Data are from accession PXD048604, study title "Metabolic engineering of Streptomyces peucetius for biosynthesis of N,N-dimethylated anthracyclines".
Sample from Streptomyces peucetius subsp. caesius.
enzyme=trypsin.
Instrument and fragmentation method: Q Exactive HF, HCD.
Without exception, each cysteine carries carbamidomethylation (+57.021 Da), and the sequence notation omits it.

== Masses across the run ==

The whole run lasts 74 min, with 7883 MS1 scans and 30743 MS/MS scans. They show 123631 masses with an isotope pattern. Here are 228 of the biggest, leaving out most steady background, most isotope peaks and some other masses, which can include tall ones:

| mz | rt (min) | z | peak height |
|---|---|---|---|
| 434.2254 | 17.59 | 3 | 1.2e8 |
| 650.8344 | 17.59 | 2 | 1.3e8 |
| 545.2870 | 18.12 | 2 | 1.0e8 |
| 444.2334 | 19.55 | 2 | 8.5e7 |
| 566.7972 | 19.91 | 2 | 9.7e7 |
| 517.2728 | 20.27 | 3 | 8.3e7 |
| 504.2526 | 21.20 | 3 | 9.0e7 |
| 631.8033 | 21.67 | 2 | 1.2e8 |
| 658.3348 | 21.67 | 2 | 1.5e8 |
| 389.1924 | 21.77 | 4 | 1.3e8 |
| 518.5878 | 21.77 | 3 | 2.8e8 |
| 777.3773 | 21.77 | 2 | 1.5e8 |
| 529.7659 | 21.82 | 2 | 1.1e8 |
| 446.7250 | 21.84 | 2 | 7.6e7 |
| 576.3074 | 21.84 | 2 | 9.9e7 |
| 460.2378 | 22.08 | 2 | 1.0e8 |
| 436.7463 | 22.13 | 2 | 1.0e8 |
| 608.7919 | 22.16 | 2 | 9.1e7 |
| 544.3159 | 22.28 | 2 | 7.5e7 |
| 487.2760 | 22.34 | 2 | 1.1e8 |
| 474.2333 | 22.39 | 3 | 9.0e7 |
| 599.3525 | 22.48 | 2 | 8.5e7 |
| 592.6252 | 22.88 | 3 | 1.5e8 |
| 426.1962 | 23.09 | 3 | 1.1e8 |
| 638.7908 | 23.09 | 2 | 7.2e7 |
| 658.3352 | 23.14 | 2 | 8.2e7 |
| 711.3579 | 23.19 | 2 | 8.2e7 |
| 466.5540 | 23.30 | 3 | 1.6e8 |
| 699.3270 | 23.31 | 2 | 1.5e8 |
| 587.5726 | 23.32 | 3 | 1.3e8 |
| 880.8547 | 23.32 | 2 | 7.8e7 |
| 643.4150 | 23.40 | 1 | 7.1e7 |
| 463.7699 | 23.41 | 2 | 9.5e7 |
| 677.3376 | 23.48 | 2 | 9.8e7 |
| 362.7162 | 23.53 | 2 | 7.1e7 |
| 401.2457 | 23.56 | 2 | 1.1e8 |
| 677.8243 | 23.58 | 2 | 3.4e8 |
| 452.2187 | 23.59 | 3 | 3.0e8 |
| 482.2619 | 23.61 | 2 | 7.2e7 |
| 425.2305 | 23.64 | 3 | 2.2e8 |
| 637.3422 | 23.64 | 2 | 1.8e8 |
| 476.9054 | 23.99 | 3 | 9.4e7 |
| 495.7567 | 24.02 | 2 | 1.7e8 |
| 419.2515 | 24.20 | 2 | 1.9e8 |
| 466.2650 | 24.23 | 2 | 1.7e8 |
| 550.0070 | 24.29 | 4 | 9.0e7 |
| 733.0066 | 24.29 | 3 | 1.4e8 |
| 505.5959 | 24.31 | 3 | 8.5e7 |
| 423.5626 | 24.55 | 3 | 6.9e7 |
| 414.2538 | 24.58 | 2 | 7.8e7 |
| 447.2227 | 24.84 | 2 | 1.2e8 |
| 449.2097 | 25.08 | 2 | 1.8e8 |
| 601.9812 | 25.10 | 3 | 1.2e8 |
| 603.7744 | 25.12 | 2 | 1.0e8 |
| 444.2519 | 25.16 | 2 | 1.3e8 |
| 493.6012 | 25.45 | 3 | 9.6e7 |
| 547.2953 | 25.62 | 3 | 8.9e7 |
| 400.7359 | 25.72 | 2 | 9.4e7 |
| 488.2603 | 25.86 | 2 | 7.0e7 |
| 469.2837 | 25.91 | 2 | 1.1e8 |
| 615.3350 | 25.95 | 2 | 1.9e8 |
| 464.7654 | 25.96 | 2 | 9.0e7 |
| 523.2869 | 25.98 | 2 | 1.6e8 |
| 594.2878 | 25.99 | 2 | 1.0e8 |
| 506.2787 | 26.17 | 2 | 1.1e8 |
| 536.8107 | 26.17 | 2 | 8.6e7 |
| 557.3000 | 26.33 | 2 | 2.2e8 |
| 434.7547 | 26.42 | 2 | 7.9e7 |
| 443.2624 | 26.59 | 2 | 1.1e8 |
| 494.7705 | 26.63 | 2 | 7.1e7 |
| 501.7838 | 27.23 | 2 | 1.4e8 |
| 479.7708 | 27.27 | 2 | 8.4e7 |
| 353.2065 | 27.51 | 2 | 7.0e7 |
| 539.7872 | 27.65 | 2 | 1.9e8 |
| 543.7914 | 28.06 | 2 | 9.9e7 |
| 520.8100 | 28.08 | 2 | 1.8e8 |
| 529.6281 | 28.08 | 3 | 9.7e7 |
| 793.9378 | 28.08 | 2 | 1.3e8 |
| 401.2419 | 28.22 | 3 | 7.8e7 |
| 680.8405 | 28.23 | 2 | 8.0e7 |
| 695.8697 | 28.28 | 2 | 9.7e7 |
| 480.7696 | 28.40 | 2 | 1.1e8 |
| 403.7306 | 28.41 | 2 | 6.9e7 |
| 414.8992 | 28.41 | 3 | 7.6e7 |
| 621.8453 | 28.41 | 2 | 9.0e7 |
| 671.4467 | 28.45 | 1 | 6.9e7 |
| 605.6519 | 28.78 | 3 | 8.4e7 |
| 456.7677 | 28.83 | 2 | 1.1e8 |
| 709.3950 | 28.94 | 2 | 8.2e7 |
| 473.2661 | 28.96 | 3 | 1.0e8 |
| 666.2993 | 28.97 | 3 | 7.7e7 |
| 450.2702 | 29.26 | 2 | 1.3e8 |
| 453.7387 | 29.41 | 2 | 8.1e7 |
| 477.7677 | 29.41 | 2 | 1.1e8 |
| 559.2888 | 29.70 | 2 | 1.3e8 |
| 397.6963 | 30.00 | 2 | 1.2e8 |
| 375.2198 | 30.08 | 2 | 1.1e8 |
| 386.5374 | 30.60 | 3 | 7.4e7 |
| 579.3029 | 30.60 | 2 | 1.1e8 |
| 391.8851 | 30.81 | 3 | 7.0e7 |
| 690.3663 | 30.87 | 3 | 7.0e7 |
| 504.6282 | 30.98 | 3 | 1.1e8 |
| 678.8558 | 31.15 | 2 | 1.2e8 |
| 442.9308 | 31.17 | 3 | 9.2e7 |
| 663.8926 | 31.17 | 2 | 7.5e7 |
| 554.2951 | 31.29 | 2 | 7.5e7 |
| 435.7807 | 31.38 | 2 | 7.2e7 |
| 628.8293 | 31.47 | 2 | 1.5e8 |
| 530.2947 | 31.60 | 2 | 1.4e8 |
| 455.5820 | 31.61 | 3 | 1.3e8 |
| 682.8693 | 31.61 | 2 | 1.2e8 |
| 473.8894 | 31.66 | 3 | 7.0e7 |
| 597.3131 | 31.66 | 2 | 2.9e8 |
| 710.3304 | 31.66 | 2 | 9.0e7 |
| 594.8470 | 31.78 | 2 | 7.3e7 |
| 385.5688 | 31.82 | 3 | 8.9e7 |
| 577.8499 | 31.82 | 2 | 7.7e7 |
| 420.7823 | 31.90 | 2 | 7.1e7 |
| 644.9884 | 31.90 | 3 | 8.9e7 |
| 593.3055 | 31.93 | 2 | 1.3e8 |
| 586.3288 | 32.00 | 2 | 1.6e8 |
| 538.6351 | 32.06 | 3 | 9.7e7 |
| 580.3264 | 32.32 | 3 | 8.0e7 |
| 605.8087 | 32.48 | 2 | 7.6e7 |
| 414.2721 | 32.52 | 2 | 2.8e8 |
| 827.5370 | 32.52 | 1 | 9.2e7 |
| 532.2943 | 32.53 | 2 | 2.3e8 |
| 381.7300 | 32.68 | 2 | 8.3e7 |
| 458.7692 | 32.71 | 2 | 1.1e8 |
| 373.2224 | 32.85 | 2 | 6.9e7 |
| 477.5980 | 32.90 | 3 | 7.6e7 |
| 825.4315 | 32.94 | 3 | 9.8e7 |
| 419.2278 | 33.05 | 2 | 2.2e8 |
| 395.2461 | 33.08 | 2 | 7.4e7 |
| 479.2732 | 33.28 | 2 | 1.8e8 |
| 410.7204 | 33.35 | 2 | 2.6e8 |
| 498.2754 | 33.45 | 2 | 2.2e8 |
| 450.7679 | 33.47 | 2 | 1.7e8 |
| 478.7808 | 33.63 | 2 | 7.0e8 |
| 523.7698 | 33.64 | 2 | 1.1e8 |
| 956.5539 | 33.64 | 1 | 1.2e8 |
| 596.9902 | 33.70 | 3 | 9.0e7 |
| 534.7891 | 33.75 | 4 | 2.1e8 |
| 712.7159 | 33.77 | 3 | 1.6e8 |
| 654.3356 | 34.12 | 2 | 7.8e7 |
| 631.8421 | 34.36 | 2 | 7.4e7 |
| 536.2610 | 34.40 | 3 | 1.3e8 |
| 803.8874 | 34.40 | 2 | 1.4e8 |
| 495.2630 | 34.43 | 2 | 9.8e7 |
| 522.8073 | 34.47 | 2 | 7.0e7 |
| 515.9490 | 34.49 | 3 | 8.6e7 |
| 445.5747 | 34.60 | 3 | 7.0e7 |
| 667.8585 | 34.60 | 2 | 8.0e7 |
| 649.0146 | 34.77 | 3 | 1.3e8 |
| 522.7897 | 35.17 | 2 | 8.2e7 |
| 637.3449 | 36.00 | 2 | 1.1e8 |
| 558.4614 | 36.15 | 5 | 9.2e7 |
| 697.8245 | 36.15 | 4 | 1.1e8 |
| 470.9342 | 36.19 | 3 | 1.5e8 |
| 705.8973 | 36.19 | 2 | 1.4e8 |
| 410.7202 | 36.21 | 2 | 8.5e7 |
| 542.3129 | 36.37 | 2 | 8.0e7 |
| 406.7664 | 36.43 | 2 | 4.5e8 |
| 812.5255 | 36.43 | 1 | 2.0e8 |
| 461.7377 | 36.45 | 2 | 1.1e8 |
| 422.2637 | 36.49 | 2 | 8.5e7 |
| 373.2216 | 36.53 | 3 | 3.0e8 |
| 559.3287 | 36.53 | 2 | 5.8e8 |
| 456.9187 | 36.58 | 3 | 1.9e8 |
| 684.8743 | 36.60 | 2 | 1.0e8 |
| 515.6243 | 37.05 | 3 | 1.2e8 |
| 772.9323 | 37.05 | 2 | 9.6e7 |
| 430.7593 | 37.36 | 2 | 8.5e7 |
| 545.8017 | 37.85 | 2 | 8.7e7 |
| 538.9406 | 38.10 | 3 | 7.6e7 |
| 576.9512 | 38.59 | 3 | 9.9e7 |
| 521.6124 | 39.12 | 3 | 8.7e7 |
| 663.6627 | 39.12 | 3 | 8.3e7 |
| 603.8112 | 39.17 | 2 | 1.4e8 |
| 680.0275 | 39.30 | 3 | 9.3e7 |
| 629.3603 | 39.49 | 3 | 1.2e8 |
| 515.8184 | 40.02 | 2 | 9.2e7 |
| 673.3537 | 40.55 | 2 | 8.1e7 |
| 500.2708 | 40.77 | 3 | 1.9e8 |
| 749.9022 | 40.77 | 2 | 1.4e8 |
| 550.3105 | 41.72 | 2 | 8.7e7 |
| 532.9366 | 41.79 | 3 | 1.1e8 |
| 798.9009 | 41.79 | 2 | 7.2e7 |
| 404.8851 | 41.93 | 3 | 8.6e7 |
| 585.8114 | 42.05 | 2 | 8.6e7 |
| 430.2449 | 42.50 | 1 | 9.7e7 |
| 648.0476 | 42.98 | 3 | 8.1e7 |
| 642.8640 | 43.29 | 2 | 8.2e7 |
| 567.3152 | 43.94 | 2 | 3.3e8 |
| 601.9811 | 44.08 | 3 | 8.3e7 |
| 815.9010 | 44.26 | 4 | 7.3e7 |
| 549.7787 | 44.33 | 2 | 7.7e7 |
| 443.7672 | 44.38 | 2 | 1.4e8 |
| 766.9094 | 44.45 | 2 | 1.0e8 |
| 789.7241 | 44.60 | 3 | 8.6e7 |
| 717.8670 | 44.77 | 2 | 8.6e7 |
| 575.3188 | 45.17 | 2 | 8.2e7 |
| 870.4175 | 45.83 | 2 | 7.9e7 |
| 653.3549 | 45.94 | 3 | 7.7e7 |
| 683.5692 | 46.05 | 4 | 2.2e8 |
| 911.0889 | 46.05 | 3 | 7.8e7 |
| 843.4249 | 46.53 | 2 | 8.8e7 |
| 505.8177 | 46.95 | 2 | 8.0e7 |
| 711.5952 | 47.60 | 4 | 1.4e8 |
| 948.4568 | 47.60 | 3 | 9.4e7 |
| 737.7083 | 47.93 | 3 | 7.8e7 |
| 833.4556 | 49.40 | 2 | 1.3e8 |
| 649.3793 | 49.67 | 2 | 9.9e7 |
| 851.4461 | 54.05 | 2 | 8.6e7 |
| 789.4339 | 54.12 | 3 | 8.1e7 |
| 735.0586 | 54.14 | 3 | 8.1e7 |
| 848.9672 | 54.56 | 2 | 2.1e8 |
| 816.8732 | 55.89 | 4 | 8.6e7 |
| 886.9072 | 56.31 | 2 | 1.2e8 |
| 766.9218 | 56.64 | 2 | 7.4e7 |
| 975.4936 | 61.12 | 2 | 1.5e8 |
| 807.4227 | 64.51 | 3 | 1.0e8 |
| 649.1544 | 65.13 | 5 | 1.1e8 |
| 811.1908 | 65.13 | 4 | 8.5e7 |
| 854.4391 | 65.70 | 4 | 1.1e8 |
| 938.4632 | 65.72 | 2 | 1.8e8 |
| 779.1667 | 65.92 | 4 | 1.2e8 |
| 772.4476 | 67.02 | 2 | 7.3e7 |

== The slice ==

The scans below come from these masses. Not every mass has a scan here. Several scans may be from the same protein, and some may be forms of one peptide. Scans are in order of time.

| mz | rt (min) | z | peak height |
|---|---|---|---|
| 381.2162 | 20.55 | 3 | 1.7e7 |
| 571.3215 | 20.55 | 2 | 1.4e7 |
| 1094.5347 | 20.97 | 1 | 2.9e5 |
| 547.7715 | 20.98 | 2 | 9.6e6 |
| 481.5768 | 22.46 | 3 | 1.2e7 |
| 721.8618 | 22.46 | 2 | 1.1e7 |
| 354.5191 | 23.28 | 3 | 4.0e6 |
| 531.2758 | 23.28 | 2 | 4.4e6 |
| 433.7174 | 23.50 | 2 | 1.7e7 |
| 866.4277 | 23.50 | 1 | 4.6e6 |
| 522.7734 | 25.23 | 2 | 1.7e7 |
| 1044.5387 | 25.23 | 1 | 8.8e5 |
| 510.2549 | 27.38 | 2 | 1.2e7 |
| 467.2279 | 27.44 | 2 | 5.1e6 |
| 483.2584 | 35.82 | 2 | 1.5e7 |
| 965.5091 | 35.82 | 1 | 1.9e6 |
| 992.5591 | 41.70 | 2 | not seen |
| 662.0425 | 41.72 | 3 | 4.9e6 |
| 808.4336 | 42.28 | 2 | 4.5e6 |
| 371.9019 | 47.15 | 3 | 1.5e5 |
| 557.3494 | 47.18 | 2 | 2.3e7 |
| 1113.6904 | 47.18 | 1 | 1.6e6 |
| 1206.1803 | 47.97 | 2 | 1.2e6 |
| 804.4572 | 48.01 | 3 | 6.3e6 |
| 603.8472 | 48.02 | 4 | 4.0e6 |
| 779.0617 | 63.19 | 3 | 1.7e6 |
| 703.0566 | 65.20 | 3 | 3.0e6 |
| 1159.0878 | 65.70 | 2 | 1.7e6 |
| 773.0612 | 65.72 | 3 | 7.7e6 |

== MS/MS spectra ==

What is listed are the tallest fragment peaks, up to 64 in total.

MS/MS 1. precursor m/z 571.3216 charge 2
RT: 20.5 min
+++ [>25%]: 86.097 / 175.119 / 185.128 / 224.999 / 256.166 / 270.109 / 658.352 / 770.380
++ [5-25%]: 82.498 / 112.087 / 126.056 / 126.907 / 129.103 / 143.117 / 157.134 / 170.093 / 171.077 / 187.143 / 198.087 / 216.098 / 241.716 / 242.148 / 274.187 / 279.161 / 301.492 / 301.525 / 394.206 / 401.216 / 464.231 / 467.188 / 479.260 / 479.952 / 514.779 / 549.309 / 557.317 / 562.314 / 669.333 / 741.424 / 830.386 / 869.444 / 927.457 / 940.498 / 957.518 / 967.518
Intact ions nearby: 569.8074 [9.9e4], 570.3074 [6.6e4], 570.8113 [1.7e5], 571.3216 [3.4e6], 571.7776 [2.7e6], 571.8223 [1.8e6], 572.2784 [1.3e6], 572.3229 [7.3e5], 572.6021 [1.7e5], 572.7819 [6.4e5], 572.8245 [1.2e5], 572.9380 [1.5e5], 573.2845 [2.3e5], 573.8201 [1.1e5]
Peak annotations:
| m/z | ion |
|---|---|
| 175.119 | y1 |
| 185.128 | b2 |
| 86.097 | imm(L/I) |
| 256.166 | b3 |
| 770.380 | y6-NH3 |
| 514.779 | y9 2+ |
| 401.216 | y3 |
| 479.260 | y8 2+ |
| 157.134 | a2 |
| 967.518 | b9 |
| 940.498 | y8-NH3 |
| 869.444 | y7-NH3 |
| 562.314 | parent-H2O 2+ |
| 112.087 | imm(R-NH3) |
| 669.333 | y5-NH3 |
| 741.424 | b7 |
| 557.317 | y4 |
| 957.518 | y8 |
| 394.206 | y6 2+ |
| 242.148 | internal-AAV |
Top hit: IAAVTERPER [almost certain]
Protein: 3-hydroxyacyl-CoA dehydrogenase family protein (OGH68_25120, A0ABY6IE16)

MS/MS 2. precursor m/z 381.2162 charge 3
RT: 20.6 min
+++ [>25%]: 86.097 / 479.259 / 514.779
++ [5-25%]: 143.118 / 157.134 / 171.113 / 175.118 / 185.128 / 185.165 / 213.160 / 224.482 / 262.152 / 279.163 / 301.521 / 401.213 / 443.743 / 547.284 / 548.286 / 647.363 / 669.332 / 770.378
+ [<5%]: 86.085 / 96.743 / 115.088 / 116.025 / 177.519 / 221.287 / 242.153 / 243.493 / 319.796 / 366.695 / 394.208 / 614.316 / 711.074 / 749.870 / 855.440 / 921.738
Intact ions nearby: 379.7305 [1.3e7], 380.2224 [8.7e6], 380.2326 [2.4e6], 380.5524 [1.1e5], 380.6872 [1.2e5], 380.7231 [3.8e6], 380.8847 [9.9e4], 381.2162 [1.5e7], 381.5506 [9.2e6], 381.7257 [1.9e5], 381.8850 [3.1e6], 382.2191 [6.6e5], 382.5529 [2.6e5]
The same neutral mass as scan 1, in a different charge state and at about the same time. Recurring here: scan 1's b2, y1, y3, y6 2+, y8 2+ and y9 2+.
Peak annotations:
| m/z | ion |
|---|---|
| 86.097 | imm(L/I) |
| 514.779 | y9 2+ |
| 479.259 | y8 2+ |
| 175.118 | y1 |
| 157.134 | a2 |
| 770.378 | y6-NH3 |
| 143.118 | internal-AV-CO |
| 185.128 | b2 |
| 401.213 | y3 |
| 279.163 | y4 2+ |
| 669.332 | y5-NH3 |
| 443.743 | y7 2+ |
| 171.113 | internal-AV |
| 394.208 | y6 2+ |
Top hit: IAAVTERPER [almost certain]
Protein: 3-hydroxyacyl-CoA dehydrogenase family protein (OGH68_25120, A0ABY6IE16)

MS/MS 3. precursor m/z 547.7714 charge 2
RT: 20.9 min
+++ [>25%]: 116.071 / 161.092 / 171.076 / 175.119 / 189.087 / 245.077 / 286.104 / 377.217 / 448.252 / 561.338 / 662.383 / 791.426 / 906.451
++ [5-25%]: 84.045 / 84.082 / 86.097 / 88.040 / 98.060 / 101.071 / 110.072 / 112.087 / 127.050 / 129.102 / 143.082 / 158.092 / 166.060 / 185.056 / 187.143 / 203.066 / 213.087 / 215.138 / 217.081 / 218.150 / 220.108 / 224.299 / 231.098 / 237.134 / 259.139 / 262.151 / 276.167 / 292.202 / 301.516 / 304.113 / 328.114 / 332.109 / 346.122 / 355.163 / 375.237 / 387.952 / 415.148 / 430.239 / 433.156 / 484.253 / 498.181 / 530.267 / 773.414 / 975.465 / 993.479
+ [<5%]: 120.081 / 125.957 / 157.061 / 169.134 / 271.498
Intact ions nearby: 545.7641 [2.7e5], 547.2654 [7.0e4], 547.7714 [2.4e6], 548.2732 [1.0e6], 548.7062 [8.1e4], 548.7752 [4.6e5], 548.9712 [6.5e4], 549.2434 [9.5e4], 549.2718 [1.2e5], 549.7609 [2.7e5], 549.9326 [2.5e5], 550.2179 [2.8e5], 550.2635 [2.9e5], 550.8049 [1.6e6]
Peak annotations:
| m/z | ion |
|---|---|
| 662.383 | y6 |
| 448.252 | y4 |
| 161.092 | a2 |
| 561.338 | y5 |
| 906.451 | y8 |
| 791.426 | y7 |
| 189.087 | b2 |
| 175.119 | y1 |
| 286.104 | b3-H2O |
| 171.076 | b2-H2O |
| 377.217 | y3 |
| 245.077 | internal-DE |
| 304.113 | b3 |
| 203.066 | internal-SD |
| 86.097 | imm(L/I) |
| 773.414 | y7-H2O |
| 993.479 | y9 |
| 217.081 | internal-DE-CO |
| 213.087 | internal-ET-H2O |
| 415.148 | b4-H2O |
| 158.092 | y1-NH3 |
| 328.114 | internal-DET-H2O |
| 84.045 | imm(E-H2O) |
| 231.098 | internal-ET |
| 112.087 | imm(R-NH3) |
| 259.139 | y2-NH3 |
| 433.156 | b4 |
| 346.122 | internal-DET |
| 187.143 | internal-TL-CO |
| 276.167 | y2 |
| 332.109 | internal-SDE |
| 975.465 | y9-H2O |
| 215.138 | internal-TL |
| 88.040 | imm(D) |
| 185.056 | internal-SD-H2O |
| 430.239 | y4-H2O |
Top hit: TSDETLATTR [almost certain]
Protein: 3-hydroxyacyl-CoA dehydrogenase family protein (OGH68_25120, A0ABY6IE16)

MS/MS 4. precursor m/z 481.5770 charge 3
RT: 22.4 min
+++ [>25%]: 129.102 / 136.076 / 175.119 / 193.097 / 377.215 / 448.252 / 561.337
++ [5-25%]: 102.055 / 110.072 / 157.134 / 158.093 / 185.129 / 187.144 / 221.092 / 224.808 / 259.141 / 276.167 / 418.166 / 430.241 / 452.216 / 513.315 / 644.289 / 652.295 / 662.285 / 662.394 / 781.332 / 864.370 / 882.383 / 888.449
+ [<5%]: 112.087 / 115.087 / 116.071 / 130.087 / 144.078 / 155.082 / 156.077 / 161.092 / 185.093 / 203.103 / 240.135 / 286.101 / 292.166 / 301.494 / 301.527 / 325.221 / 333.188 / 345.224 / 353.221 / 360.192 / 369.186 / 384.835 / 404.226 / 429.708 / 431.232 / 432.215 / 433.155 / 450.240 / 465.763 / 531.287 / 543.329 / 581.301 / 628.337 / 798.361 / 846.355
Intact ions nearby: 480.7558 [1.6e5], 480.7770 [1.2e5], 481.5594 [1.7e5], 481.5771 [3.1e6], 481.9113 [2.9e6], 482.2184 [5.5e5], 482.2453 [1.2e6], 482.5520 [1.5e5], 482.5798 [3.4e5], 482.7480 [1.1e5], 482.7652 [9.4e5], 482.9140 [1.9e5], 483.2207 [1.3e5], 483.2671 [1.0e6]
Against scan 3, this peptide measures about 348.18 Da heavier. Recurring here: that scan's y1, y2, y3, y4 and y5. Moved by the same mass: scan 3's b3 to 652.295 (b6 here), b4 to 781.332 (b7 here).
Peak annotations:
| m/z | ion |
|---|---|
| 448.252 | y4 |
| 175.119 | y1 |
| 377.215 | y3 |
| 561.337 | y5 |
| 136.076 | imm(Y) |
| 193.097 | a2 |
| 430.241 | y4-H2O |
| 259.141 | y2-NH3 |
| 781.332 | b7 |
| 157.134 | internal-LA-CO |
| 864.370 | b8-H2O |
| 102.055 | imm(E) |
| 276.167 | y2 |
| 185.129 | internal-LA |
| 158.093 | y1-NH3 |
| 652.295 | b6 |
| 882.383 | b8 |
| 221.092 | b2 |
| 888.449 | y8-H2O |
| 543.329 | y5-H2O |
| 433.155 | internal-TSDE |
| 185.093 | internal-TT-H2O |
| 203.103 | internal-TT |
| 360.192 | y3-NH3 |
| 450.240 | b4 |
| 112.087 | imm(R-NH3) |
| 292.166 | internal-YK |
Top hit: GYKTSDETLATTR [almost certain]
Protein: 3-hydroxyacyl-CoA dehydrogenase family protein (OGH68_25120, A0ABY6IE16)

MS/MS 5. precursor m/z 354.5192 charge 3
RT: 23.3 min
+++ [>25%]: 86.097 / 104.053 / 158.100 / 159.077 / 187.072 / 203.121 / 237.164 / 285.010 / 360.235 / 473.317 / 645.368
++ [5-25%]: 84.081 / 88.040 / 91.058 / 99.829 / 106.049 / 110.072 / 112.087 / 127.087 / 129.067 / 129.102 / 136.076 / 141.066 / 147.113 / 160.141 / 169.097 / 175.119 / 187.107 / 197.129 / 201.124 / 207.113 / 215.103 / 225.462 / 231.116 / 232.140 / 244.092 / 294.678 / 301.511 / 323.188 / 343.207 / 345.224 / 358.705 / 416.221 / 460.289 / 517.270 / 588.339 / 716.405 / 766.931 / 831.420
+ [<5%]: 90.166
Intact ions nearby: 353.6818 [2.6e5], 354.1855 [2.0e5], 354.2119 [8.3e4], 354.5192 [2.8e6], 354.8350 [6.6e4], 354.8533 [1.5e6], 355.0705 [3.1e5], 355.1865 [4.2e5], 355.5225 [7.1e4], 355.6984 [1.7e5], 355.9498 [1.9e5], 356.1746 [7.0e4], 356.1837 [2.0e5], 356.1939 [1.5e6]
Peak annotations:
| m/z | ion |
|---|---|
| 104.053 | imm(M) |
| 159.077 | internal-DA-CO |
| 203.121 | a2 |
| 645.368 | y6 |
| 473.317 | y4 |
| 360.235 | y3 |
| 86.097 | imm(L/I) |
| 187.072 | internal-DA |
| 237.164 | y4 2+ |
| 358.705 | y7 2+ |
| 84.081 | imm(K-NH3) |
| 129.102 | y1-H2O |
| 323.188 | y6 2+ |
| 416.221 | y8 2+ |
| 215.103 | internal-VD |
| 716.405 | y7 |
| 187.107 | internal-VD-CO |
| 88.040 | imm(D) |
| 588.339 | y5 |
| 244.092 | internal-DAG |
| 231.116 | b2 |
| 343.207 | y3-NH3 |
| 129.067 | internal-AG |
| 147.113 | y1 |
| 112.087 | imm(R-NH3) |
| 294.678 | y5 2+ |
Top hit: MVDAGDIGRK [almost certain]
Protein: 3-hydroxyacyl-CoA dehydrogenase family protein (OGH68_25120, A0ABY6IE16)

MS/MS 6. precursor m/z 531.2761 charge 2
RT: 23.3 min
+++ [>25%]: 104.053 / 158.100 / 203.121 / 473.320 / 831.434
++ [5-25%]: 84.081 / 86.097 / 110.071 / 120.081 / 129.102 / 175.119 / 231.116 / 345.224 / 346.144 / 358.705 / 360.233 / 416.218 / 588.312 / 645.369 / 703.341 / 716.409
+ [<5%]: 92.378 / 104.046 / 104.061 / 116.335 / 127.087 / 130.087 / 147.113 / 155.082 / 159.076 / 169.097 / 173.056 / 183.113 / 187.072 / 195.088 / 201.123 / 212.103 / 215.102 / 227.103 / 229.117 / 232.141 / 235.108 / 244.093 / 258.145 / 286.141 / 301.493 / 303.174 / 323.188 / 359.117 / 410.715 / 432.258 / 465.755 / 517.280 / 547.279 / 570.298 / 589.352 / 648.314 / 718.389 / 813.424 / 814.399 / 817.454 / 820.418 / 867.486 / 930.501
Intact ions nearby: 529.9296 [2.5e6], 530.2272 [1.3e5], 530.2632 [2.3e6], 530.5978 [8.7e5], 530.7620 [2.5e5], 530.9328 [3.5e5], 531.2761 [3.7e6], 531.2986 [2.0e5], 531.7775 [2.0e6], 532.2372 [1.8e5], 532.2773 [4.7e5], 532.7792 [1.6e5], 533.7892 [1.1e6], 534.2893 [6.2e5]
Same neutral mass as scan 5, in a different charge state and at about the same time. Shared peaks include scan 5's y1, y3, y4, y6, y6 2+, y7, y7 2+ and y8 2+.
Peak annotations:
| m/z | ion |
|---|---|
| 203.121 | a2 |
| 831.434 | y8 |
| 104.053 | imm(M) |
| 473.320 | y4 |
| 129.102 | y1-H2O |
| 716.409 | y7 |
| 346.144 | b3 |
| 645.369 | y6 |
| 231.116 | b2 |
| 86.097 | imm(L/I) |
| 358.705 | y7 2+ |
| 84.081 | imm(K-NH3) |
| 360.233 | y3 |
| 416.218 | y8 2+ |
| 244.093 | internal-DAG |
| 159.076 | internal-DA-CO |
| 201.123 | internal-DI-CO |
| 930.501 | y9 |
| 465.755 | y9 2+ |
| 187.072 | internal-DA |
| 215.102 | internal-VD |
| 813.424 | y8-H2O |
| 173.056 | internal-GD |
| 323.188 | y6 2+ |
| 814.399 | y8-NH3 |
| 147.113 | y1 |
| 130.087 | y1-NH3 |
| 286.141 | internal-VDA |
| 359.117 | internal-DAGD |
| 229.117 | internal-DI |
Top hit: MVDAGDIGRK [almost certain]
Protein: 3-hydroxyacyl-CoA dehydrogenase family protein (OGH68_25120, A0ABY6IE16)

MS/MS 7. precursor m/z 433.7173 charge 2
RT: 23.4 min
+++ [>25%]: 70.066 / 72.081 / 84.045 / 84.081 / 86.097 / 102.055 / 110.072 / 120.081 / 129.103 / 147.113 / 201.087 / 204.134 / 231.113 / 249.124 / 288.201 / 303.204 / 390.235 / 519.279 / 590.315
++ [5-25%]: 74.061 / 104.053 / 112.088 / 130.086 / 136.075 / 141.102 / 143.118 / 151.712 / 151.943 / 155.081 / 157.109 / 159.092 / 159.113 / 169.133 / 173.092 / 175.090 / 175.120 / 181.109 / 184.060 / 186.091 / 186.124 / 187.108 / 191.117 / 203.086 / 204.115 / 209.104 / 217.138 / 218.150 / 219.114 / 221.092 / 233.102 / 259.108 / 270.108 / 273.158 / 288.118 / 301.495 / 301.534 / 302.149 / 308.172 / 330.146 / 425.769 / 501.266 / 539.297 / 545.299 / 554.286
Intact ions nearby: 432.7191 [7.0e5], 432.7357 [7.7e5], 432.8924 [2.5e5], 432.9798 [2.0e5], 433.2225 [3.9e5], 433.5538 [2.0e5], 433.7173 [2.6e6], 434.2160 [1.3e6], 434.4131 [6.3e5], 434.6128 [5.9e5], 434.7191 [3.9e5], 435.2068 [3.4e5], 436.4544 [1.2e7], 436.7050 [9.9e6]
Peak annotations:
| m/z | ion |
|---|---|
| 204.134 | y2 |
| 129.103 | y1-H2O |
| 390.235 | y4 |
| 120.081 | imm(F) |
| 84.081 | imm(K-NH3) |
| 590.315 | y6 |
| 72.081 | imm(V) |
| 249.124 | a2 |
| 519.279 | y5 |
| 147.113 | y1 |
| 201.087 | internal-AE |
| 102.055 | a1 |
| 84.045 | imm(E-H2O) |
| 303.204 | y3 |
| 186.124 | y2-H2O |
| 501.266 | y5-H2O |
| 270.108 | internal-AES-H2O |
| 173.092 | internal-AE-CO |
| 130.086 | y1-NH3 |
| 259.108 | b2-H2O |
| 187.108 | y2-NH3 |
| 288.118 | internal-AES |
| 330.146 | b3-H2O |
| 191.117 | internal-FA-CO |
| 219.114 | internal-FA |
Top hit: EFAESVGK [almost certain]
Protein: 3-hydroxyacyl-CoA dehydrogenase family protein (OGH68_25120, A0ABY6IE16)

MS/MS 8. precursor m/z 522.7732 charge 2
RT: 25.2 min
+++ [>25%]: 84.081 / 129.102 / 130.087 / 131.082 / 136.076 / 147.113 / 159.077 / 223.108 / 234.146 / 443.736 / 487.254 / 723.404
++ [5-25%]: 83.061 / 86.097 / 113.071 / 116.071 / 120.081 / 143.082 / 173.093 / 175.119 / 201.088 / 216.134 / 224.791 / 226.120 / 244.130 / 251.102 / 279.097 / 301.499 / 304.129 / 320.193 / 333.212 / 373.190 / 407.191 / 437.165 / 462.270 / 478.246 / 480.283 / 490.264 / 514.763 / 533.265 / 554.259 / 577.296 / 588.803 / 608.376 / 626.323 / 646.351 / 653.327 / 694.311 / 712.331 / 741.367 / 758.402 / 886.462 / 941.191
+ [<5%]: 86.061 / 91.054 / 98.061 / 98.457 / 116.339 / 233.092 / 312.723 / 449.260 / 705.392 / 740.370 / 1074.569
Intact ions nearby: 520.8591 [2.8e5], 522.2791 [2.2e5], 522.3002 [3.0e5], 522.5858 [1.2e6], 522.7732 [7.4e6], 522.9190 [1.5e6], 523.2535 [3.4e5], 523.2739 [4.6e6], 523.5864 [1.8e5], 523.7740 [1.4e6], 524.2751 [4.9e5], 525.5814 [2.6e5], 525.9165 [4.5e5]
Peak annotations:
| m/z | ion |
|---|---|
| 136.076 | imm(Y) |
| 129.102 | y1-H2O |
| 84.081 | imm(K-NH3) |
| 723.404 | y6 |
| 131.082 | a2 |
| 234.146 | y2 |
| 147.113 | y1 |
| 223.108 | internal-SY-CO |
| 443.736 | y7 2+ |
| 487.254 | y8 2+ |
| 130.087 | y1-NH3 |
| 159.077 | b2 |
| 480.283 | y4 |
| 608.376 | y5 |
| 886.462 | y7 |
| 216.134 | y2-H2O |
| 244.130 | internal-DK |
| 333.212 | y3 |
| 712.331 | b6 |
| 251.102 | internal-SY |
| 120.081 | imm(F) |
| 554.259 | internal-YDKF |
| 490.264 | internal-DKFV |
| 407.191 | internal-YDK |
| 437.165 | b4 |
| 478.246 | y8-H2O 2+ |
| 694.311 | b6-H2O |
| 304.129 | b3-H2O |
| 462.270 | y4-H2O |
| 279.097 | internal-YD |
| 233.092 | internal-SY-H2O |
| 705.392 | y6-H2O |
Top hit: ASYDKFVSK [almost certain]
Protein: 3-hydroxyacyl-CoA dehydrogenase family protein (OGH68_25120, A0ABY6IE16)

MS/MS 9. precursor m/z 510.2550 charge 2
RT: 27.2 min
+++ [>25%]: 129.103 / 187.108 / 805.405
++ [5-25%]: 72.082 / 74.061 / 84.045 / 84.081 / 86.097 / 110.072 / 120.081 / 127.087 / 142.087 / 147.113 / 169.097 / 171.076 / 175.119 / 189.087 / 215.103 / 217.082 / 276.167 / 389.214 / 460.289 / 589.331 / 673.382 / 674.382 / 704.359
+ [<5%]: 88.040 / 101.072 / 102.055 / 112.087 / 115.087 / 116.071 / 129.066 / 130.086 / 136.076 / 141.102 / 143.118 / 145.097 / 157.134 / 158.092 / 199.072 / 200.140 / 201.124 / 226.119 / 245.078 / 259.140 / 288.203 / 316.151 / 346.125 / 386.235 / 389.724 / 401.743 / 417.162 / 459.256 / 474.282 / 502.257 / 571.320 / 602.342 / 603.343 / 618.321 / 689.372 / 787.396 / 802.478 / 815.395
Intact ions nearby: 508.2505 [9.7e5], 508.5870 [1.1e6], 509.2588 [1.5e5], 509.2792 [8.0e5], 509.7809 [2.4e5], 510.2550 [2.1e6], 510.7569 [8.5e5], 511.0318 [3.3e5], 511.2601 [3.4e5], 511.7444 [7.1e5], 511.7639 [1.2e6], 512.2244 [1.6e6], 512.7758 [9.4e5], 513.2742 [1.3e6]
Peak annotations:
| m/z | ion |
|---|---|
| 187.108 | a2 |
| 805.405 | y7 |
| 589.331 | y5 |
| 175.119 | y1 |
| 86.097 | imm(L/I) |
| 215.103 | b2 |
| 72.082 | imm(V) |
| 460.289 | y4 |
| 704.359 | y6 |
| 217.082 | internal-TD |
| 74.061 | imm(T) |
| 84.045 | imm(E-H2O) |
| 276.167 | y2 |
| 189.087 | internal-TD-CO |
| 88.040 | a1 |
| 158.092 | y1-NH3 |
| 112.087 | imm(R-NH3) |
| 102.055 | imm(E) |
| 201.124 | internal-VT |
| 259.140 | y2-NH3 |
| 245.078 | internal-DE |
| 316.151 | b3 |
| 571.320 | y5-H2O |
| 417.162 | internal-TDEA |
| 199.072 | internal-TD-H2O |
| 346.125 | internal-TDE |
| 787.396 | y7-H2O |
Top hit: DVTDEALTR [almost certain]
Protein: 3-hydroxyacyl-CoA dehydrogenase family protein (OGH68_25120, A0ABY6IE16)

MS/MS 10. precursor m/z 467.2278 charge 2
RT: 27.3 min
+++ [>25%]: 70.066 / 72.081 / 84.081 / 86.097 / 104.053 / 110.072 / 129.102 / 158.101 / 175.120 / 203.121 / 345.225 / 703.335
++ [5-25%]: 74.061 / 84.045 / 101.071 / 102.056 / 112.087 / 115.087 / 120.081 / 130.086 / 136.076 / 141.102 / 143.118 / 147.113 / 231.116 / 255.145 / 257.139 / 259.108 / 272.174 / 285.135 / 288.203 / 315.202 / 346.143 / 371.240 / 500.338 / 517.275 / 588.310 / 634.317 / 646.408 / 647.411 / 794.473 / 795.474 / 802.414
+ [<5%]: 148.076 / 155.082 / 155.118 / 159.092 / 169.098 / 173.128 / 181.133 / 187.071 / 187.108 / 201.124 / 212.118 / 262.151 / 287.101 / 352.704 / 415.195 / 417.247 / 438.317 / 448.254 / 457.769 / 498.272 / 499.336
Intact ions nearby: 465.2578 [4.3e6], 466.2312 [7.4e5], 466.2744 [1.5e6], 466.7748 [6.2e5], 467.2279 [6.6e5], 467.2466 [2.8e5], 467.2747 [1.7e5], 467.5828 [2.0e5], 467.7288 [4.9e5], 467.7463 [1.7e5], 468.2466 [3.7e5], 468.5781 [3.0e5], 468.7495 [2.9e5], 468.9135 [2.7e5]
Relative to scan 5, this peptide measures about 128.09 Da lighter. The peaks in common include scan 5's b2. Shifted by that mass: scan 5's y4 to 345.225 (y3 here), y6 to 517.275 (y5 here), y7 to 588.310 (y6 here).
Peak annotations:
| m/z | ion |
|---|---|
| 203.121 | a2 |
| 86.097 | imm(L/I) |
| 104.053 | imm(M) |
| 703.335 | y7 |
| 72.081 | imm(V) |
| 175.120 | y1 |
| 345.225 | y3 |
| 588.310 | y6 |
| 231.116 | b2 |
| 517.275 | y5 |
| 346.143 | b3 |
| 112.087 | imm(R-NH3) |
| 802.414 | y8 |
Top hit: MVDAGDIGR [almost certain]
Protein: 3-hydroxyacyl-CoA dehydrogenase family protein (OGH68_25120, A0ABY6IE16)

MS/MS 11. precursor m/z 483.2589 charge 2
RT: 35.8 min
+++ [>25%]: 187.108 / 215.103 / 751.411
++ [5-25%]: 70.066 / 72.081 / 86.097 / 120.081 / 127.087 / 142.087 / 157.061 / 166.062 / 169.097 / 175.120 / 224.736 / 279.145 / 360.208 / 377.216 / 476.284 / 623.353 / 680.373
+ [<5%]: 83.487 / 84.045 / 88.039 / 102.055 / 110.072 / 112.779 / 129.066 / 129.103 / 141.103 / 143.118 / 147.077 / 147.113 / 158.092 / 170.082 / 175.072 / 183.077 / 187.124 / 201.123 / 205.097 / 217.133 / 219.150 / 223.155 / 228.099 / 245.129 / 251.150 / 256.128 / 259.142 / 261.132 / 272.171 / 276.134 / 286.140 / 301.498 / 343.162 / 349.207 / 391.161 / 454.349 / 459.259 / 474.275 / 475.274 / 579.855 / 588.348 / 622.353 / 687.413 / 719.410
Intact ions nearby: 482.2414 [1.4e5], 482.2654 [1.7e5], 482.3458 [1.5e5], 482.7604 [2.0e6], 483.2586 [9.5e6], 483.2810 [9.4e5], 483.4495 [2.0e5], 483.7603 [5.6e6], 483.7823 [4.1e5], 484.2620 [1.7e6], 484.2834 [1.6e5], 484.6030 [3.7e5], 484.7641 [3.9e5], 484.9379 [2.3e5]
Peak annotations:
| m/z | ion |
|---|---|
| 187.108 | a2 |
| 751.411 | y7 |
| 215.103 | b2 |
| 680.373 | y6 |
| 476.284 | y4 |
| 120.081 | imm(F) |
| 72.081 | imm(V) |
| 377.216 | y3 |
| 623.353 | y5 |
| 175.120 | y1 |
| 286.140 | b3 |
| 343.162 | b4 |
| 276.134 | internal-AGF |
| 129.066 | internal-AG |
| 259.142 | y2-NH3 |
| 88.039 | a1 |
| 201.123 | internal-VT |
| 205.097 | internal-GF |
| 158.092 | y1-NH3 |
| 459.259 | y4-NH3 |
Top hit: DVAGFVTTR [almost certain]
Protein: 3-hydroxyacyl-CoA dehydrogenase family protein (OGH68_25120, A0ABY6IE16)

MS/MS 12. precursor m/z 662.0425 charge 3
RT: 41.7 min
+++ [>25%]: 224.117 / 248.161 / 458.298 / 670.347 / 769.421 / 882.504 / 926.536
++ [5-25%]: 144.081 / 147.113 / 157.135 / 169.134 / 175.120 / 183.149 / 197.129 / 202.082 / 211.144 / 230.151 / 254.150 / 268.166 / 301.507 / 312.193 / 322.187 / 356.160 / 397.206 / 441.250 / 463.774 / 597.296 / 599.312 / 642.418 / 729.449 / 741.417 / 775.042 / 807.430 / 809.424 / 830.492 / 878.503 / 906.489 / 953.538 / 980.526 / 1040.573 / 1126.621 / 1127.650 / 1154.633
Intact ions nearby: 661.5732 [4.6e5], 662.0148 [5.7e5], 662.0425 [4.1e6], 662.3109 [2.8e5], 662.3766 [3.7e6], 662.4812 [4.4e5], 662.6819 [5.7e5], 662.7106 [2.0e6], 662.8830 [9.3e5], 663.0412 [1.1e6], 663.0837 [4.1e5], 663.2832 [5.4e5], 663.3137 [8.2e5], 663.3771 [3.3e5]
Peak annotations:
| m/z | ion |
|---|---|
| 458.298 | y4 |
| 769.421 | b7 |
| 882.504 | b8 |
| 248.161 | y2 |
| 926.536 | y9-H2O |
| 670.347 | b6 |
| 953.538 | b9 |
| 729.449 | y7 |
| 211.144 | internal-IP |
| 183.149 | internal-IP-CO |
| 599.312 | b5 |
| 147.113 | y1 |
| 642.418 | y6 |
| 230.151 | y2-H2O |
| 312.193 | internal-PIT |
| 830.492 | y8 |
| 463.774 | y9-H2O 2+ |
| 1040.573 | b10 |
| 202.082 | internal-SN |
Top hit: LVRDDAVLASNTSAIPITK [almost certain]
Protein: 3-hydroxyacyl-CoA dehydrogenase family protein (OGH68_25120, A0ABY6IE16)

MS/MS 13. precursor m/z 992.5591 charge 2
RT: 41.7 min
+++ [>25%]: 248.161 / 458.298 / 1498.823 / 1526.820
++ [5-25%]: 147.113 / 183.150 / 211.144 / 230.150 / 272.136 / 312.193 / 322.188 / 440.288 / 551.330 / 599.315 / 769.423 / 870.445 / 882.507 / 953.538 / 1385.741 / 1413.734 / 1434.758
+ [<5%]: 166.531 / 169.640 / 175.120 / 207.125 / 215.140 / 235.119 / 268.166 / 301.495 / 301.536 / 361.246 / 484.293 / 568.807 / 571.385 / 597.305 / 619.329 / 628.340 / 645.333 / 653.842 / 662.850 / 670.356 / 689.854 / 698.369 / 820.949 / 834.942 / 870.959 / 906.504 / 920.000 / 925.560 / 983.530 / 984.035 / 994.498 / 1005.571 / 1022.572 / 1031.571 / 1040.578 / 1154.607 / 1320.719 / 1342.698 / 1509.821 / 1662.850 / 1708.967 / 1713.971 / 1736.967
Same neutral mass as scan 12, at another charge and at about the same time. The peaks in common include scan 12's b6, b7, b8, b9, b10, y1, y2 and y4.
Peak annotations:
| m/z | ion |
|---|---|
| 458.298 | y4 |
| 1526.820 | b15 |
| 248.161 | y2 |
| 1498.823 | a15 |
| 1413.734 | b14 |
| 312.193 | internal-PIT |
| 183.150 | internal-IP-CO |
| 211.144 | internal-IP |
| 599.315 | b5 |
| 230.150 | y2-H2O |
| 769.423 | b7 |
| 953.538 | b9 |
| 882.507 | b8 |
| 1385.741 | a14 |
| 440.288 | y4-H2O |
| 272.136 | internal-RD |
| 147.113 | y1 |
| 628.340 | b12 2+ |
| 571.385 | y5 |
| 361.246 | y3 |
| 1736.967 | b17 |
| 662.850 | b13-H2O 2+ |
| 1708.967 | a17 |
| 698.369 | b14-H2O 2+ |
| 1040.578 | b10 |
| 1154.607 | b11 |
| 670.356 | b6 |
| 984.035 | parent-NH3 2+ |
| 215.140 | internal-IT |
| 484.293 | b4 |
| 1342.698 | b13 |
| 619.329 | b12-H2O 2+ |
| 568.807 | b11-H2O 2+ |
| 1022.572 | b10-H2O |
| 1031.571 | y10 |
Top hit: LVRDDAVLASNTSAIPITK [almost certain]
Protein: 3-hydroxyacyl-CoA dehydrogenase family protein (OGH68_25120, A0ABY6IE16)

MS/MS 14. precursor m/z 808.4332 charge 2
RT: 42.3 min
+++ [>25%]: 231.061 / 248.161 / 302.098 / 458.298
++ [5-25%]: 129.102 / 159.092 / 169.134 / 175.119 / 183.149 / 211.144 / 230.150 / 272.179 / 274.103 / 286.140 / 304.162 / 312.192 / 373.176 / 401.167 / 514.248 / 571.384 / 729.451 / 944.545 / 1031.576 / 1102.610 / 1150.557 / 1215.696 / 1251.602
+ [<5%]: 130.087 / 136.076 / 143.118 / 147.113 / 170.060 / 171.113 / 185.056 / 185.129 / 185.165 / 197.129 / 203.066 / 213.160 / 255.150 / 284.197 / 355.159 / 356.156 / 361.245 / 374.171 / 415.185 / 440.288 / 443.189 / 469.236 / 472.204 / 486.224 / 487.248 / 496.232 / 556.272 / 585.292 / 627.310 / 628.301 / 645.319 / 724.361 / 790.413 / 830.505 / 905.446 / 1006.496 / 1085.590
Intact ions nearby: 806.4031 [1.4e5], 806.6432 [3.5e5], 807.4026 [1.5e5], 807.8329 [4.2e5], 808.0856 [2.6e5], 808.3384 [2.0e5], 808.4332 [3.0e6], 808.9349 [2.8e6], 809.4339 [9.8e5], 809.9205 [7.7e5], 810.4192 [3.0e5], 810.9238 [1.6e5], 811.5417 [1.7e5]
Relative to scan 13, this peptide measures about 368.25 Da lighter. Recurring here: that scan's y1, y2, y3, y4, y5 and y10. Moved by the same mass: scan 13's b5 to 231.061 (b2 here), b6 to 302.098 (b3 here), b7 to 401.167 (b4 here), b8 to 514.248 (b5 here), b9 to 585.292 (b6 here).
Peak annotations:
| m/z | ion |
|---|---|
| 458.298 | y4 |
| 302.098 | b3 |
| 248.161 | y2 |
| 231.061 | b2 |
| 401.167 | b4 |
| 1102.610 | y11 |
| 1031.576 | y10 |
| 1215.696 | y12 |
| 274.103 | a3 |
| 312.192 | internal-PIT |
| 129.102 | y1-H2O |
| 514.248 | b5 |
| 230.150 | y2-H2O |
| 211.144 | internal-IP |
| 183.149 | internal-IP-CO |
| 571.384 | y5 |
| 286.140 | internal-DAV |
| 944.545 | y9 |
| 729.451 | y7 |
| 440.288 | y4-H2O |
| 143.118 | internal-AV-CO |
| 585.292 | b6 |
| 147.113 | y1 |
| 830.505 | y8 |
| 185.129 | internal-LA |
| 1085.590 | y11-NH3 |
| 203.066 | a2 |
| 284.197 | internal-AVL |
| 213.160 | internal-VL |
| 361.245 | y3 |
| 171.113 | internal-AV |
| 185.165 | internal-VL-CO |
| 130.087 | y1-NH3 |
Top hit: DDAVLASNTSAIPITK [almost certain]
Protein: 3-hydroxyacyl-CoA dehydrogenase family protein (OGH68_25120, A0ABY6IE16)

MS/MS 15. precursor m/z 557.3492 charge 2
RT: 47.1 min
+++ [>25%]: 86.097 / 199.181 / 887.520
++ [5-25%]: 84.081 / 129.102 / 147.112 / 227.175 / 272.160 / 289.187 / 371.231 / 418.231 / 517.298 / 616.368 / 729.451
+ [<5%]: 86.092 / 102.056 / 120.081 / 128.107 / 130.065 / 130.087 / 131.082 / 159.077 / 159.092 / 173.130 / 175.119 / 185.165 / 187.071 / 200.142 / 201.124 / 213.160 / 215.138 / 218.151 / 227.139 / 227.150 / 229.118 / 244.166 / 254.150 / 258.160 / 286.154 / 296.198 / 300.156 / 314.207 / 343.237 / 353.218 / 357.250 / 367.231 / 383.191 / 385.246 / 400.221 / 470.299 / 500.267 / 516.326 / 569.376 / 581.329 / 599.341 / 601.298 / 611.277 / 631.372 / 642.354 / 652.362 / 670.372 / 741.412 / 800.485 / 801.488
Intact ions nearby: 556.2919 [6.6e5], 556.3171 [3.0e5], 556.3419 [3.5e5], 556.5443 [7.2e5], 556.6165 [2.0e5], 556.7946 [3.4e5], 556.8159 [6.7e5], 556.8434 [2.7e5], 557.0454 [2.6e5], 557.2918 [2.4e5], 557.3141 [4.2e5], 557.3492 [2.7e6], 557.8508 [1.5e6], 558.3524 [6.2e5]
Peak annotations:
| m/z | ion |
|---|---|
| 86.097 | imm(L/I) |
| 199.181 | a2 |
| 887.520 | y9 |
| 227.175 | b2 |
| 272.160 | y3-NH3 |
| 517.298 | y5 |
| 616.368 | y6 |
| 289.187 | y3 |
| 129.102 | y1-H2O |
| 371.231 | internal-SALV |
| 729.451 | y7 |
| 418.231 | y4 |
| 84.081 | imm(K-NH3) |
| 147.112 | y1 |
| 185.165 | internal-LV-CO |
| 213.160 | internal-LV |
| 218.151 | y2 |
| 314.207 | b3 |
| 296.198 | b3-H2O |
| 159.077 | internal-SA |
| 801.488 | y8 isotope |
| 800.485 | y8 |
| 201.124 | y2-NH3 |
| 300.156 | internal-VEA |
| 400.221 | y4-H2O |
| 102.056 | imm(E) |
| 131.082 | internal-SA-CO |
| 229.118 | internal-VE |
| 130.087 | y1-NH3 |
| 385.246 | b4 |
| 599.341 | y6-NH3 |
| 367.231 | b4-H2O |
| 500.267 | y5-NH3 |
| 357.250 | a4 |
Top hit: LISALVVEAAK [almost certain]
Protein: 3-hydroxyacyl-CoA dehydrogenase family protein (OGH68_25120, A0ABY6IE16)

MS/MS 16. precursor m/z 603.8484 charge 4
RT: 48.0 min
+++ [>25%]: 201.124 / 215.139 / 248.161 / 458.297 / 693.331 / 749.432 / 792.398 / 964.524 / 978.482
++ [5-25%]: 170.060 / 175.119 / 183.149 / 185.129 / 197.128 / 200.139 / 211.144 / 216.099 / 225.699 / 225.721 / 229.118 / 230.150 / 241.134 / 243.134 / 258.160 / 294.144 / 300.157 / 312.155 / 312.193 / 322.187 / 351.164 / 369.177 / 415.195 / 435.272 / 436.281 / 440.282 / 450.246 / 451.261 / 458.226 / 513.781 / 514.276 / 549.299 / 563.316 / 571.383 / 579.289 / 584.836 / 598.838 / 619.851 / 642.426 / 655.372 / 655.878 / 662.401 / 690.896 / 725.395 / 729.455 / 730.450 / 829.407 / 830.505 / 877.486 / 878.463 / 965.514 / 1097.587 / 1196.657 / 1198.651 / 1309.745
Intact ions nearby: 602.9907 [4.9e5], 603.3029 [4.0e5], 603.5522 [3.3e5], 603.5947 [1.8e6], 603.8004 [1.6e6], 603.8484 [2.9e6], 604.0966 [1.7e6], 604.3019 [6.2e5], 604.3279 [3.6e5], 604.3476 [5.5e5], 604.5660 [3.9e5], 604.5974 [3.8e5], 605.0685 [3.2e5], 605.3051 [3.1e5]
Peak annotations:
| m/z | ion |
|---|---|
| 458.297 | y4 |
| 201.124 | internal-LD-CO |
| 248.161 | y2 |
| 215.139 | internal-IT |
| 642.426 | y6 |
| 729.455 | y7 |
| 598.838 | b11 2+ |
| 571.383 | y5 |
| 549.299 | b10 2+ |
| 312.193 | b6-NH3 2+ |
| 655.878 | b12 2+ isotope |
| 1196.657 | b11 |
| 655.372 | b12 2+ |
| 185.129 | b2 |
| 690.896 | b13 2+ |
| 197.128 | internal-IT-H2O |
| 877.486 | y17-H2O 2+ |
| 211.144 | internal-IP |
| 183.149 | internal-IP-CO |
| 230.150 | y2-H2O |
| 1097.587 | b10 |
| 229.118 | internal-LD |
| 1198.651 | y12-NH3 |
| 725.395 | b14-H2O 2+ |
| 440.282 | y4-H2O |
| 1309.745 | b12 |
| 513.781 | b9 2+ |
| 830.505 | y8 |
| 300.157 | b3 |
| 216.099 | internal-NT |
Top hit: ALDKLVRDDAVLASNTSAIPITK at M+1 [almost certain]
Protein: 3-hydroxyacyl-CoA dehydrogenase family protein (OGH68_25120, A0ABY6IE16)

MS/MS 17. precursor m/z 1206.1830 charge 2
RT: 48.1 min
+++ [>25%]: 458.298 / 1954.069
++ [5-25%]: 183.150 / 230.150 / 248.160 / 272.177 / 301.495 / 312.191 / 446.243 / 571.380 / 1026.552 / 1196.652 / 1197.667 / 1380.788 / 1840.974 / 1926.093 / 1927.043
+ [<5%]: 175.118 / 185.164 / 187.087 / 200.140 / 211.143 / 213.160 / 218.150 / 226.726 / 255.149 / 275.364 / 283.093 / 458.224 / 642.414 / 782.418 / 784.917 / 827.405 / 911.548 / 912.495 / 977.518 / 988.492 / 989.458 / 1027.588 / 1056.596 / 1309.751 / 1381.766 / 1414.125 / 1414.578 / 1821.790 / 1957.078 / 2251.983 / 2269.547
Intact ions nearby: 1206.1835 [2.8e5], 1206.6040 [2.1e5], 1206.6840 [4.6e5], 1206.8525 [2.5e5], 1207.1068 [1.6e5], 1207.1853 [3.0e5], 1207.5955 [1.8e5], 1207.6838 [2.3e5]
Relative to scan 12, this peptide measures about 427.25 Da heavier. Shared peaks include scan 12's y2, y4 and y6. Shifted by that mass: scan 12's b5 to 1026.552 (b9 here), b7 to 1196.652 (b11 here), b8 to 1309.751 (b12 here), b9 to 1380.788 (b13 here).
Peak annotations:
| m/z | ion |
|---|---|
| 458.298 | y4 |
| 1954.069 | b19 |
| 248.160 | y2 |
| 1197.667 | parent-NH3 2+ |
| 1026.552 | b9 |
| 312.191 | internal-PIT |
| 230.150 | y2-H2O |
| 1840.974 | b18 |
| 1380.788 | b13 |
| 183.150 | internal-IP-CO |
| 571.380 | y5 |
| 1196.652 | b11 |
| 213.160 | internal-LV |
| 211.143 | internal-IP |
| 1056.596 | y20 2+ |
| 1309.751 | b12 |
| 912.495 | b18-NH3 2+ |
| 642.414 | y6 |
| 977.518 | b19 2+ |
| 911.548 | b8 |
| 782.418 | b15-H2O 2+ |
| 185.164 | internal-LV-CO |
Top hit: ALDKLVRDDAVLASNTSAIPITK [highly likely]
Protein: 3-hydroxyacyl-CoA dehydrogenase family protein (OGH68_25120, A0ABY6IE16)

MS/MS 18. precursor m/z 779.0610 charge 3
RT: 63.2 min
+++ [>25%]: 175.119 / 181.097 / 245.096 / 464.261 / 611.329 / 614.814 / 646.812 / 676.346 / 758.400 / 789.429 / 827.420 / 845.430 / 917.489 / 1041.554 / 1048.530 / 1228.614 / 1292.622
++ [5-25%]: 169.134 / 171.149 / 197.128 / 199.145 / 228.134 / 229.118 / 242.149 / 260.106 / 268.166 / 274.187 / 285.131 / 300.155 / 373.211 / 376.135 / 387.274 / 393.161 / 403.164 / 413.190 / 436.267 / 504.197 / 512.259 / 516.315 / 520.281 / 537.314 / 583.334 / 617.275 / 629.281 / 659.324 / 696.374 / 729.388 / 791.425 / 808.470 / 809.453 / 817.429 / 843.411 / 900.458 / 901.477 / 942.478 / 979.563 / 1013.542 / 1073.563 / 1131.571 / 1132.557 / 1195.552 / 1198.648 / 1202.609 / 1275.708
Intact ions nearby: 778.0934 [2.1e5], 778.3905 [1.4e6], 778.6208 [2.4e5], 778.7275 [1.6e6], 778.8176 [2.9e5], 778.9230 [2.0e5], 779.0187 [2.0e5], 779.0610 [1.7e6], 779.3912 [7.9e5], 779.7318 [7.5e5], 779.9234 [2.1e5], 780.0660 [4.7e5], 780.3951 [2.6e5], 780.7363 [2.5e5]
Peak annotations:
| m/z | ion |
|---|---|
| 1048.530 | y8 |
| 245.096 | internal-PM(+15.99) |
| 1041.554 | b10 |
| 1228.614 | y10-CH4SO |
| 676.346 | y5 |
| 789.429 | y6 |
| 845.430 | b8 |
| 646.812 | y10 2+ |
| 827.420 | b8-H2O |
| 175.119 | y1 |
| 917.489 | y7 |
| 611.329 | b6 |
| 614.814 | y10-CH4SO 2+ |
| 464.261 | b5 |
| 758.400 | b7 |
| 1292.622 | y10 |
| 1131.571 | y9-CH4SO |
| 504.197 | internal-PM(+15.99)MQ |
| 387.274 | y3 |
| 228.134 | internal-VGA |
| 583.334 | a6 |
| 900.458 | y7-NH3 |
| 436.267 | a5 |
| 274.187 | y2 |
| 942.478 | b9 |
| 171.149 | a2 |
| 516.315 | y4 |
| 376.135 | internal-PM(+15.99)M |
| 403.164 | internal-LCE |
| 197.128 | internal-PV |
| 199.145 | b2 |
| 659.324 | y5-NH3 |
| 242.149 | internal-QL |
| 169.134 | internal-PV-CO |
| 617.275 | internal-PM(+15.99)MQL |
| 260.106 | internal-MQ |
Top hit: VVGAHFFSPVPM(+15.99)MQLCELVR at M+2 [almost certain]
Protein: 3-hydroxyacyl-CoA dehydrogenase family protein (OGH68_25120, A0ABY6IE16)

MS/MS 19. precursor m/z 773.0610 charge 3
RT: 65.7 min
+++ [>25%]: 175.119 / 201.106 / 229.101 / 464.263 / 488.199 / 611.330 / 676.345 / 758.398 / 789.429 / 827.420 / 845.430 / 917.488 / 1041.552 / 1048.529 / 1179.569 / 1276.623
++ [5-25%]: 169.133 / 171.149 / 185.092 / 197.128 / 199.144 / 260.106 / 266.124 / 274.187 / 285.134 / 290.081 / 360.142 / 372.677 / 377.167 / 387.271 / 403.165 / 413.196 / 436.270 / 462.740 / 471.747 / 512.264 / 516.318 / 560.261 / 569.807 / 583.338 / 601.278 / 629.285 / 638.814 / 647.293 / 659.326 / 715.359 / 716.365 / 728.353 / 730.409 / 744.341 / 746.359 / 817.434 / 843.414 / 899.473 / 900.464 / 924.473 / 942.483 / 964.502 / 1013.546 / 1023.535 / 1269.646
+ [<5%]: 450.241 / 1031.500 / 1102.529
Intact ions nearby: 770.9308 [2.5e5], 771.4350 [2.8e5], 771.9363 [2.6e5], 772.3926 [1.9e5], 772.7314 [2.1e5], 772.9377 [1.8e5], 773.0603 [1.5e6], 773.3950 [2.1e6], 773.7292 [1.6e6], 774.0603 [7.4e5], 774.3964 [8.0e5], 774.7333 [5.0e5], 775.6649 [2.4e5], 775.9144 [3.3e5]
Peak annotations:
| m/z | ion |
|---|---|
| 1276.623 | y10 |
| 1048.529 | y8 |
| 676.345 | y5 |
| 1041.552 | b10 |
| 789.429 | y6 |
| 229.101 | internal-PM |
| 201.106 | internal-PM-CO |
| 917.488 | y7 |
| 845.430 | b8 |
| 827.420 | b8-H2O |
| 175.119 | y1 |
| 1179.569 | y9 |
| 611.330 | b6 |
| 758.398 | b7 |
| 488.199 | internal-PMMQ |
| 464.263 | b5 |
| 387.271 | y3 |
| 900.464 | y7-NH3 |
| 274.187 | y2 |
| 638.814 | y10 2+ |
| 516.318 | y4 |
| 942.483 | b9 |
| 171.149 | a2 |
| 360.142 | internal-PMM |
| 169.133 | internal-PV-CO |
| 436.270 | a5 |
| 583.338 | a6 |
| 197.128 | internal-PV |
| 403.165 | internal-LCE |
| 260.106 | internal-MQ |
| 730.409 | a7 |
| 471.747 | b9 2+ |
| 899.473 | y7-H2O |
| 413.196 | internal-GAHF |
| 569.807 | b11 2+ |
| 1269.646 | b12 |
| 462.740 | b9-H2O 2+ |
| 285.134 | internal-HF |
| 817.434 | a8 |
| 266.124 | internal-GAH |
| 199.144 | b2 |
| 924.473 | b9-H2O |
| 290.081 | internal-CE |
| 185.092 | internal-SP |
| 1023.535 | b10-H2O |
| 1031.500 | y17 2+ |
| 450.241 | y7-H2O 2+ |
Top hit: VVGAHFFSPVPMMQLCELVR [almost certain]
Protein: 3-hydroxyacyl-CoA dehydrogenase family protein (OGH68_25120, A0ABY6IE16)

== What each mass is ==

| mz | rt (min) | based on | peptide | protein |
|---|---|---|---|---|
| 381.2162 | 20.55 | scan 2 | IAAVTERPER | 3-hydroxyacyl-CoA dehydrogenase family protein (A0ABY6IE16) |
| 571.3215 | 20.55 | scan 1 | IAAVTERPER | 3-hydroxyacyl-CoA dehydrogenase family protein (A0ABY6IE16) |
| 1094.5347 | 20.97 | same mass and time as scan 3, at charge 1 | TSDETLATTR | 3-hydroxyacyl-CoA dehydrogenase family protein (A0ABY6IE16) |
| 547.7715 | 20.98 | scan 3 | TSDETLATTR | 3-hydroxyacyl-CoA dehydrogenase family protein (A0ABY6IE16) |
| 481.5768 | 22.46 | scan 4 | GYKTSDETLATTR | 3-hydroxyacyl-CoA dehydrogenase family protein (A0ABY6IE16) |
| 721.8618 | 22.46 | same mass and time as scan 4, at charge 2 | GYKTSDETLATTR | 3-hydroxyacyl-CoA dehydrogenase family protein (A0ABY6IE16) |
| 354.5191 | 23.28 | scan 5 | MVDAGDIGRK | 3-hydroxyacyl-CoA dehydrogenase family protein (A0ABY6IE16) |
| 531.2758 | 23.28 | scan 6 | MVDAGDIGRK | 3-hydroxyacyl-CoA dehydrogenase family protein (A0ABY6IE16) |
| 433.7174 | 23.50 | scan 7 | EFAESVGK | 3-hydroxyacyl-CoA dehydrogenase family protein (A0ABY6IE16) |
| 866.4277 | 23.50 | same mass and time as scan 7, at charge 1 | EFAESVGK | 3-hydroxyacyl-CoA dehydrogenase family protein (A0ABY6IE16) |
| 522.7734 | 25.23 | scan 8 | ASYDKFVSK | 3-hydroxyacyl-CoA dehydrogenase family protein (A0ABY6IE16) |
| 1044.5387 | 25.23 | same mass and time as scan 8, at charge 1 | ASYDKFVSK | 3-hydroxyacyl-CoA dehydrogenase family protein (A0ABY6IE16) |
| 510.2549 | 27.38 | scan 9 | DVTDEALTR | 3-hydroxyacyl-CoA dehydrogenase family protein (A0ABY6IE16) |
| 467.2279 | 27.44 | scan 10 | MVDAGDIGR | 3-hydroxyacyl-CoA dehydrogenase family protein (A0ABY6IE16) |
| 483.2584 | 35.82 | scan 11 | DVAGFVTTR | 3-hydroxyacyl-CoA dehydrogenase family protein (A0ABY6IE16) |
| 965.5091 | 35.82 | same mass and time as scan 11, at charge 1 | DVAGFVTTR | 3-hydroxyacyl-CoA dehydrogenase family protein (A0ABY6IE16) |
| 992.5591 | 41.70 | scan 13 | LVRDDAVLASNTSAIPITK | 3-hydroxyacyl-CoA dehydrogenase family protein (A0ABY6IE16) |
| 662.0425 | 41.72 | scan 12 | LVRDDAVLASNTSAIPITK | 3-hydroxyacyl-CoA dehydrogenase family protein (A0ABY6IE16) |
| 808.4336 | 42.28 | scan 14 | DDAVLASNTSAIPITK | 3-hydroxyacyl-CoA dehydrogenase family protein (A0ABY6IE16) |
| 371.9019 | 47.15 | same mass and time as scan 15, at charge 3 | LISALVVEAAK | 3-hydroxyacyl-CoA dehydrogenase family protein (A0ABY6IE16) |
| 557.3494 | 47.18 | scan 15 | LISALVVEAAK | 3-hydroxyacyl-CoA dehydrogenase family protein (A0ABY6IE16) |
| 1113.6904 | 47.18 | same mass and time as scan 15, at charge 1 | LISALVVEAAK | 3-hydroxyacyl-CoA dehydrogenase family protein (A0ABY6IE16) |
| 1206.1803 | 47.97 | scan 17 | ALDKLVRDDAVLASNTSAIPITK | 3-hydroxyacyl-CoA dehydrogenase family protein (A0ABY6IE16) |
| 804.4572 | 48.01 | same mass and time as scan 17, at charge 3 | ALDKLVRDDAVLASNTSAIPITK | 3-hydroxyacyl-CoA dehydrogenase family protein (A0ABY6IE16) |
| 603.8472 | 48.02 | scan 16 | ALDKLVRDDAVLASNTSAIPITK at M+1 | 3-hydroxyacyl-CoA dehydrogenase family protein (A0ABY6IE16) |
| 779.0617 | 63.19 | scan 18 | VVGAHFFSPVPM(+15.99)MQLCELVR at M+2 | 3-hydroxyacyl-CoA dehydrogenase family protein (A0ABY6IE16) |
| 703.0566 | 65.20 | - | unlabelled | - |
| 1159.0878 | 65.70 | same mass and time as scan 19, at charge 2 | VVGAHFFSPVPMMQLCELVR | 3-hydroxyacyl-CoA dehydrogenase family protein (A0ABY6IE16) |
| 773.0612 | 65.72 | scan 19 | VVGAHFFSPVPMMQLCELVR | 3-hydroxyacyl-CoA dehydrogenase family protein (A0ABY6IE16) |

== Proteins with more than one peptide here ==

- Scans 1, 2, 3, 4, 5, 6, 7, 8, 9, 10, 11, 12, 13, 14, 15, 16, 17, 18 and 19: 14 peptides of 3-hydroxyacyl-CoA dehydrogenase family protein (OGH68_25120, A0ABY6IE16). These scans cover residues 32-40, 47-55, 102-175, 183-202 and 265-274 of its 282 residues.